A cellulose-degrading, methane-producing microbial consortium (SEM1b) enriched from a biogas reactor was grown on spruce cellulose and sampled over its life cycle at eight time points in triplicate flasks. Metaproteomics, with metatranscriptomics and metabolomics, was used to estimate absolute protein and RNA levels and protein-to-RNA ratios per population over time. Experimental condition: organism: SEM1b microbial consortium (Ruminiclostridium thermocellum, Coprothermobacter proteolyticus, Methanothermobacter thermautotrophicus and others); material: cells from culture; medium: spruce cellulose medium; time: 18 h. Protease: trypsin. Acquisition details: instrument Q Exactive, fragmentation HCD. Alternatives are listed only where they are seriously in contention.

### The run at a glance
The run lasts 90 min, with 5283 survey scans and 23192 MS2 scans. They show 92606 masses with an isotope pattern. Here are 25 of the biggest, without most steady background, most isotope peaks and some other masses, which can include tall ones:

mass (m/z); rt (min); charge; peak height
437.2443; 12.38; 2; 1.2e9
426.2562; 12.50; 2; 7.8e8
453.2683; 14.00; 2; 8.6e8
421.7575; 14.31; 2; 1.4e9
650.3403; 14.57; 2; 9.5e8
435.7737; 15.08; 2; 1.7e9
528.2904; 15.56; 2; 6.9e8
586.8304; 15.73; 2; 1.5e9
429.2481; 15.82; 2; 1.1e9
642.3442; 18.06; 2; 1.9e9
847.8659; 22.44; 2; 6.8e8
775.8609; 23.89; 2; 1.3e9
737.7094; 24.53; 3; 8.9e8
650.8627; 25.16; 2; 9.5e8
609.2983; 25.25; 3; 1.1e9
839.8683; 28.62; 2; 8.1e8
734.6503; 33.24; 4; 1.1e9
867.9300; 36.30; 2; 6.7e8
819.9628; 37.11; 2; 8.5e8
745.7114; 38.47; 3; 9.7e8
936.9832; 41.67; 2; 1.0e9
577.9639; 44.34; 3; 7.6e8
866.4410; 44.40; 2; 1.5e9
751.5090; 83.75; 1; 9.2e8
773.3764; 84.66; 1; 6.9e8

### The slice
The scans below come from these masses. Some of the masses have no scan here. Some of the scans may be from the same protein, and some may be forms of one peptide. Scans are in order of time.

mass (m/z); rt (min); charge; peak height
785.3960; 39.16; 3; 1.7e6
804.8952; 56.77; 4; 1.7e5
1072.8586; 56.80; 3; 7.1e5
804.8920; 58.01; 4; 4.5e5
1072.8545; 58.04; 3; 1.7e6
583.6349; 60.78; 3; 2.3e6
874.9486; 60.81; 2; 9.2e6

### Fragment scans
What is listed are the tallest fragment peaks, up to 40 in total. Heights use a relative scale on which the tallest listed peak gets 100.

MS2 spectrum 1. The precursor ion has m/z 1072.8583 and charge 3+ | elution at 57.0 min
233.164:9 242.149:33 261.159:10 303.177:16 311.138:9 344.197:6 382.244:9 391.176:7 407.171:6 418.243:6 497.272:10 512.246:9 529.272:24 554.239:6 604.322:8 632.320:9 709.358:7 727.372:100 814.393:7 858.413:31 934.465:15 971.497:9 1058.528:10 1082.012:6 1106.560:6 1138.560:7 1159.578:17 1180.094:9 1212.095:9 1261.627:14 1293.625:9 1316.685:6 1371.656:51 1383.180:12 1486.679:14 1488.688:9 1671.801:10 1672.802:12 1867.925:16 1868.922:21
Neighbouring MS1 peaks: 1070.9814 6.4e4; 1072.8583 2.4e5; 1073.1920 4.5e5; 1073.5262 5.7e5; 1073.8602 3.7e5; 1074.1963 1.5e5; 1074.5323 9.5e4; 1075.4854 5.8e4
Annotated peaks:
- 727.372: y6
- 1371.656: y12
- 242.149: b3
- 858.413: y7
- 529.272: y4
- 1868.922: y17 M+1
- 1159.578: y10
- 1867.925: y17
- 303.177: y2
- 934.465: y17++
- 1486.679: y13
- 1672.802: y15 M+1
- 1671.801: y15
- 497.272: PVGKD internal
- 1058.528: y9
- 261.159: LF internal
- 971.497: y8
- 233.164: LF-CO internal
- 382.244: PVGK internal
- 512.246: y4-NH3
- 632.320: b6
- 311.138: YF internal
- 604.322: a6
- 391.176: FGW internal
- 709.358: y6-H2O
- 407.171: GWY internal
- 554.239: FGWY internal
Matches:
  GALFGWYFLFM(ox)PVGKDPDTSLMPTPEQR 90%
From: Fe-S oxidoreductase (COPRO5265_1239, B5Y9U8, Coprothermobacter proteolyticus)

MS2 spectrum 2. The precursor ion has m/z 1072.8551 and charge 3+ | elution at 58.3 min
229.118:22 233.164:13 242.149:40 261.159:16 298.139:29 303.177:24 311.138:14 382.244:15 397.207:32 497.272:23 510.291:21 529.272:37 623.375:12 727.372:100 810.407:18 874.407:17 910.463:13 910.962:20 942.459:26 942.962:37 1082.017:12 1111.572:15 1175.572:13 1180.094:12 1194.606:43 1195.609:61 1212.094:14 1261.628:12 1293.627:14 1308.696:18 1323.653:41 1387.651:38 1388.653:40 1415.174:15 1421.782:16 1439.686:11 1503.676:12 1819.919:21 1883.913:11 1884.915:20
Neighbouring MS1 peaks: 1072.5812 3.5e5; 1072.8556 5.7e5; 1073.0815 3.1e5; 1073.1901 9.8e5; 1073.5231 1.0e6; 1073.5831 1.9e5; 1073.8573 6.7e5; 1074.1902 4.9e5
The same precursor as scan 1. A modification may sit on another residue here, which would move the fragments between the two sites. Recurring here: scan 1's b3, y2, y4 and y6.
Annotated peaks:
- 727.372: y6
- 1323.653: y12-CH4SO
- 242.149: b3
- 1388.653: y12 M+1
- 1387.651: y12
- 529.272: y4
- 303.177: y2
- 497.272: PVGKD internal
- 1819.919: y17-CH4SO
- 1884.915: y17 M+1
- 810.407: y7-CH4SO
- 874.407: y7
- 382.244: PVGK internal
- 1111.572: y10-CH4SO
- 1175.572: y10
- 1883.913: y17
Matches:
  GALFGWYFLFMPVGKDPDTSLM(ox)PTPEQR 90%
From: Fe-S oxidoreductase (COPRO5265_1239, B5Y9U8, Coprothermobacter proteolyticus)

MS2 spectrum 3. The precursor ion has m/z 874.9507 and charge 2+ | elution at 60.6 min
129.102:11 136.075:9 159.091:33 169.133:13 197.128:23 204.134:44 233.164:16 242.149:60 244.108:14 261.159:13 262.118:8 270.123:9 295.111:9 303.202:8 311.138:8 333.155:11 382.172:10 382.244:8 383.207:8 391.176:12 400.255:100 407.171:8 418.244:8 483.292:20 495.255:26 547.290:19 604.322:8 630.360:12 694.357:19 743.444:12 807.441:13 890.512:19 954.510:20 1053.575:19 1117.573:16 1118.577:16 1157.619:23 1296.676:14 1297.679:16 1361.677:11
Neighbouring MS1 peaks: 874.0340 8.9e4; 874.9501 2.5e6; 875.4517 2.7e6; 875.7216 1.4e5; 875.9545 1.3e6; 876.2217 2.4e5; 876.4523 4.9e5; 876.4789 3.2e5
Compared with scan 1, the neutral mass is about 1467.67 Da lighter. Shared peaks include scan 1's b3. Shifted by that mass: that scan's y15 to 204.134 (y2 here), y17 to 400.255 (y4 here).
Annotated peaks:
- 400.255: y4
- 242.149: b3
- 204.134: y2
- 159.091: Imm-W
- 197.128: PV internal
- 483.292: y5-CH4SO
- 954.510: y8
- 547.290: y5
- 890.512: y8-CH4SO
- 1053.575: y9-CH4SO
- 694.357: y6
- 1118.577: y9 M+1
- 1117.573: y9
- 233.164: LF-CO internal
- 1297.679: y11-CH4SO M+1
- 244.108: GW internal
- 1296.676: y11-CH4SO
- 807.441: y7
- 169.133: PV-CO internal
- 261.159: LF internal
- 630.360: y6-CH4SO
- 743.444: y7-CH4SO
- 391.176: FGW internal
- 129.102: y1-H2O
- 295.111: FM(ox) internal
- 136.075: Imm-Y
- 311.138: YF internal
- 303.202: y3
- 382.244: y4-H2O
- 407.171: GWY internal
Matches:
  GALFGWYFLFM(ox)PVGK 99%
From: Fe-S oxidoreductase (COPRO5265_1239, B5Y9U8, Coprothermobacter proteolyticus)

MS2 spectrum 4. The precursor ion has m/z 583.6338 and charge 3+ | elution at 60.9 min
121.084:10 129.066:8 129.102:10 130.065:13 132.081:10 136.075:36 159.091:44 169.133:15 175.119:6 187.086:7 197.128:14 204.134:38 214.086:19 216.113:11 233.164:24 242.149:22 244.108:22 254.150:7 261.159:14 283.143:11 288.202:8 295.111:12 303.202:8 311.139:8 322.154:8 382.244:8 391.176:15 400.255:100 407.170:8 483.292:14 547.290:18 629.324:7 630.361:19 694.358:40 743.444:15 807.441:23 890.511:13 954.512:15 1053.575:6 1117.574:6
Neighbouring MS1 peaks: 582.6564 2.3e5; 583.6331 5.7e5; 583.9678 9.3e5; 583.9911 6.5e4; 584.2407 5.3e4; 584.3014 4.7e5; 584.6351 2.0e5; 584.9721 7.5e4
The same neutral mass as scan 3, at another charge and at about the same time. Recurring here: that scan's y2, y3, y4, y5, y6, y7, y8 and y9.
Annotated peaks:
- 400.255: y4
- 159.091: Imm-W
- 694.358: y6
- 204.134: y2
- 136.075: Imm-Y
- 233.164: LF-CO internal
- 807.441: y7
- 244.108: GW internal
- 242.149: b3
- 630.361: y6-CH4SO
- 547.290: y5
- 743.444: y7-CH4SO
- 169.133: PV-CO internal
- 391.176: FGW internal
- 954.512: y8
- 261.159: LF internal
- 483.292: y5-CH4SO
- 197.128: PV internal
- 890.511: y8-CH4SO
- 295.111: FM(ox) internal
- 216.113: GW-CO internal
- 283.143: YF-CO internal
- 129.102: y1-H2O
- 407.170: GWY internal
- 382.244: y4-H2O
- 129.066: b2
- 303.202: y3
- 311.139: YF internal
- 254.150: PVG internal
- 1053.575: y9-CH4SO
- 1117.574: y9
Matches:
  GALFGWYFLFM(ox)PVGK 99%
From: Fe-S oxidoreductase (COPRO5265_1239, B5Y9U8, Coprothermobacter proteolyticus)

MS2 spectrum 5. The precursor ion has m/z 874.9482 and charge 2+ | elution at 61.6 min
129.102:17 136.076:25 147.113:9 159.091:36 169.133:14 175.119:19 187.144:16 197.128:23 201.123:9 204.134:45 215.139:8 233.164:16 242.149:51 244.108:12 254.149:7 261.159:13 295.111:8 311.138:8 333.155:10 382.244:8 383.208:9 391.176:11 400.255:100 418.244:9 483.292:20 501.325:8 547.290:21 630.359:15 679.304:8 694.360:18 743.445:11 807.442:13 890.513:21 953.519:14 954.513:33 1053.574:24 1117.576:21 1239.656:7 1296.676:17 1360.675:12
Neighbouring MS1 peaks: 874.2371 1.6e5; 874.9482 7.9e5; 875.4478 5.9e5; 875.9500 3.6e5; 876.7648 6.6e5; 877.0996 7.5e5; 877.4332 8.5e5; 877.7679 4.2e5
The same neutral mass as scan 4, at another charge. The peaks in common include scan 4's b3, y2, y4, y5, y6, y7, y8 and y9.
Annotated peaks:
- 400.255: y4
- 242.149: b3
- 204.134: y2
- 159.091: Imm-W
- 954.513: y8
- 136.076: Imm-Y
- 1053.574: y9-CH4SO
- 197.128: PV internal
- 547.290: y5
- 890.513: y8-CH4SO
- 1117.576: y9
- 483.292: y5-CH4SO
- 694.360: y6
- 1296.676: y11-CH4SO
- 129.102: y1-H2O
- 233.164: LF-CO internal
- 630.359: y6-CH4SO
- 169.133: PV-CO internal
- 807.442: y7
- 261.159: LF internal
- 1360.675: y11
- 244.108: GW internal
- 391.176: FGW internal
- 743.445: y7-CH4SO
- 147.113: y1
- 382.244: y4-H2O
- 295.111: FM(ox) internal
- 311.138: YF internal
- 254.149: PVG internal
- 1239.656: y10-CH4SO
Matches:
  GALFGWYFLFM(ox)PVGK 99%
From: Fe-S oxidoreductase (COPRO5265_1239, B5Y9U8, Coprothermobacter proteolyticus)

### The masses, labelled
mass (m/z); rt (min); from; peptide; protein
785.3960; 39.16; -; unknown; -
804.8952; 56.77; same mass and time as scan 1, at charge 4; GALFGWYFLFM(ox)PVGKDPDTSLMPTPEQR; Fe-S oxidoreductase (B5Y9U8)
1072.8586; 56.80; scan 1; GALFGWYFLFM(ox)PVGKDPDTSLMPTPEQR; Fe-S oxidoreductase (B5Y9U8)
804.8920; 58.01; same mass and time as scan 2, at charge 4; GALFGWYFLFMPVGKDPDTSLM(ox)PTPEQR; Fe-S oxidoreductase (B5Y9U8)
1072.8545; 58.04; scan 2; GALFGWYFLFMPVGKDPDTSLM(ox)PTPEQR; Fe-S oxidoreductase (B5Y9U8)
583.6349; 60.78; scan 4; GALFGWYFLFM(ox)PVGK; Fe-S oxidoreductase (B5Y9U8)
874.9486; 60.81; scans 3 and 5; GALFGWYFLFM(ox)PVGK; Fe-S oxidoreductase (B5Y9U8)

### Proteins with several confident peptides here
- Scans 1, 2, 3, 4 and 5: 2 peptides of Fe-S oxidoreductase (COPRO5265_1239, B5Y9U8, Coprothermobacter proteolyticus). These scans cover residues 270-297 of its 477 residues.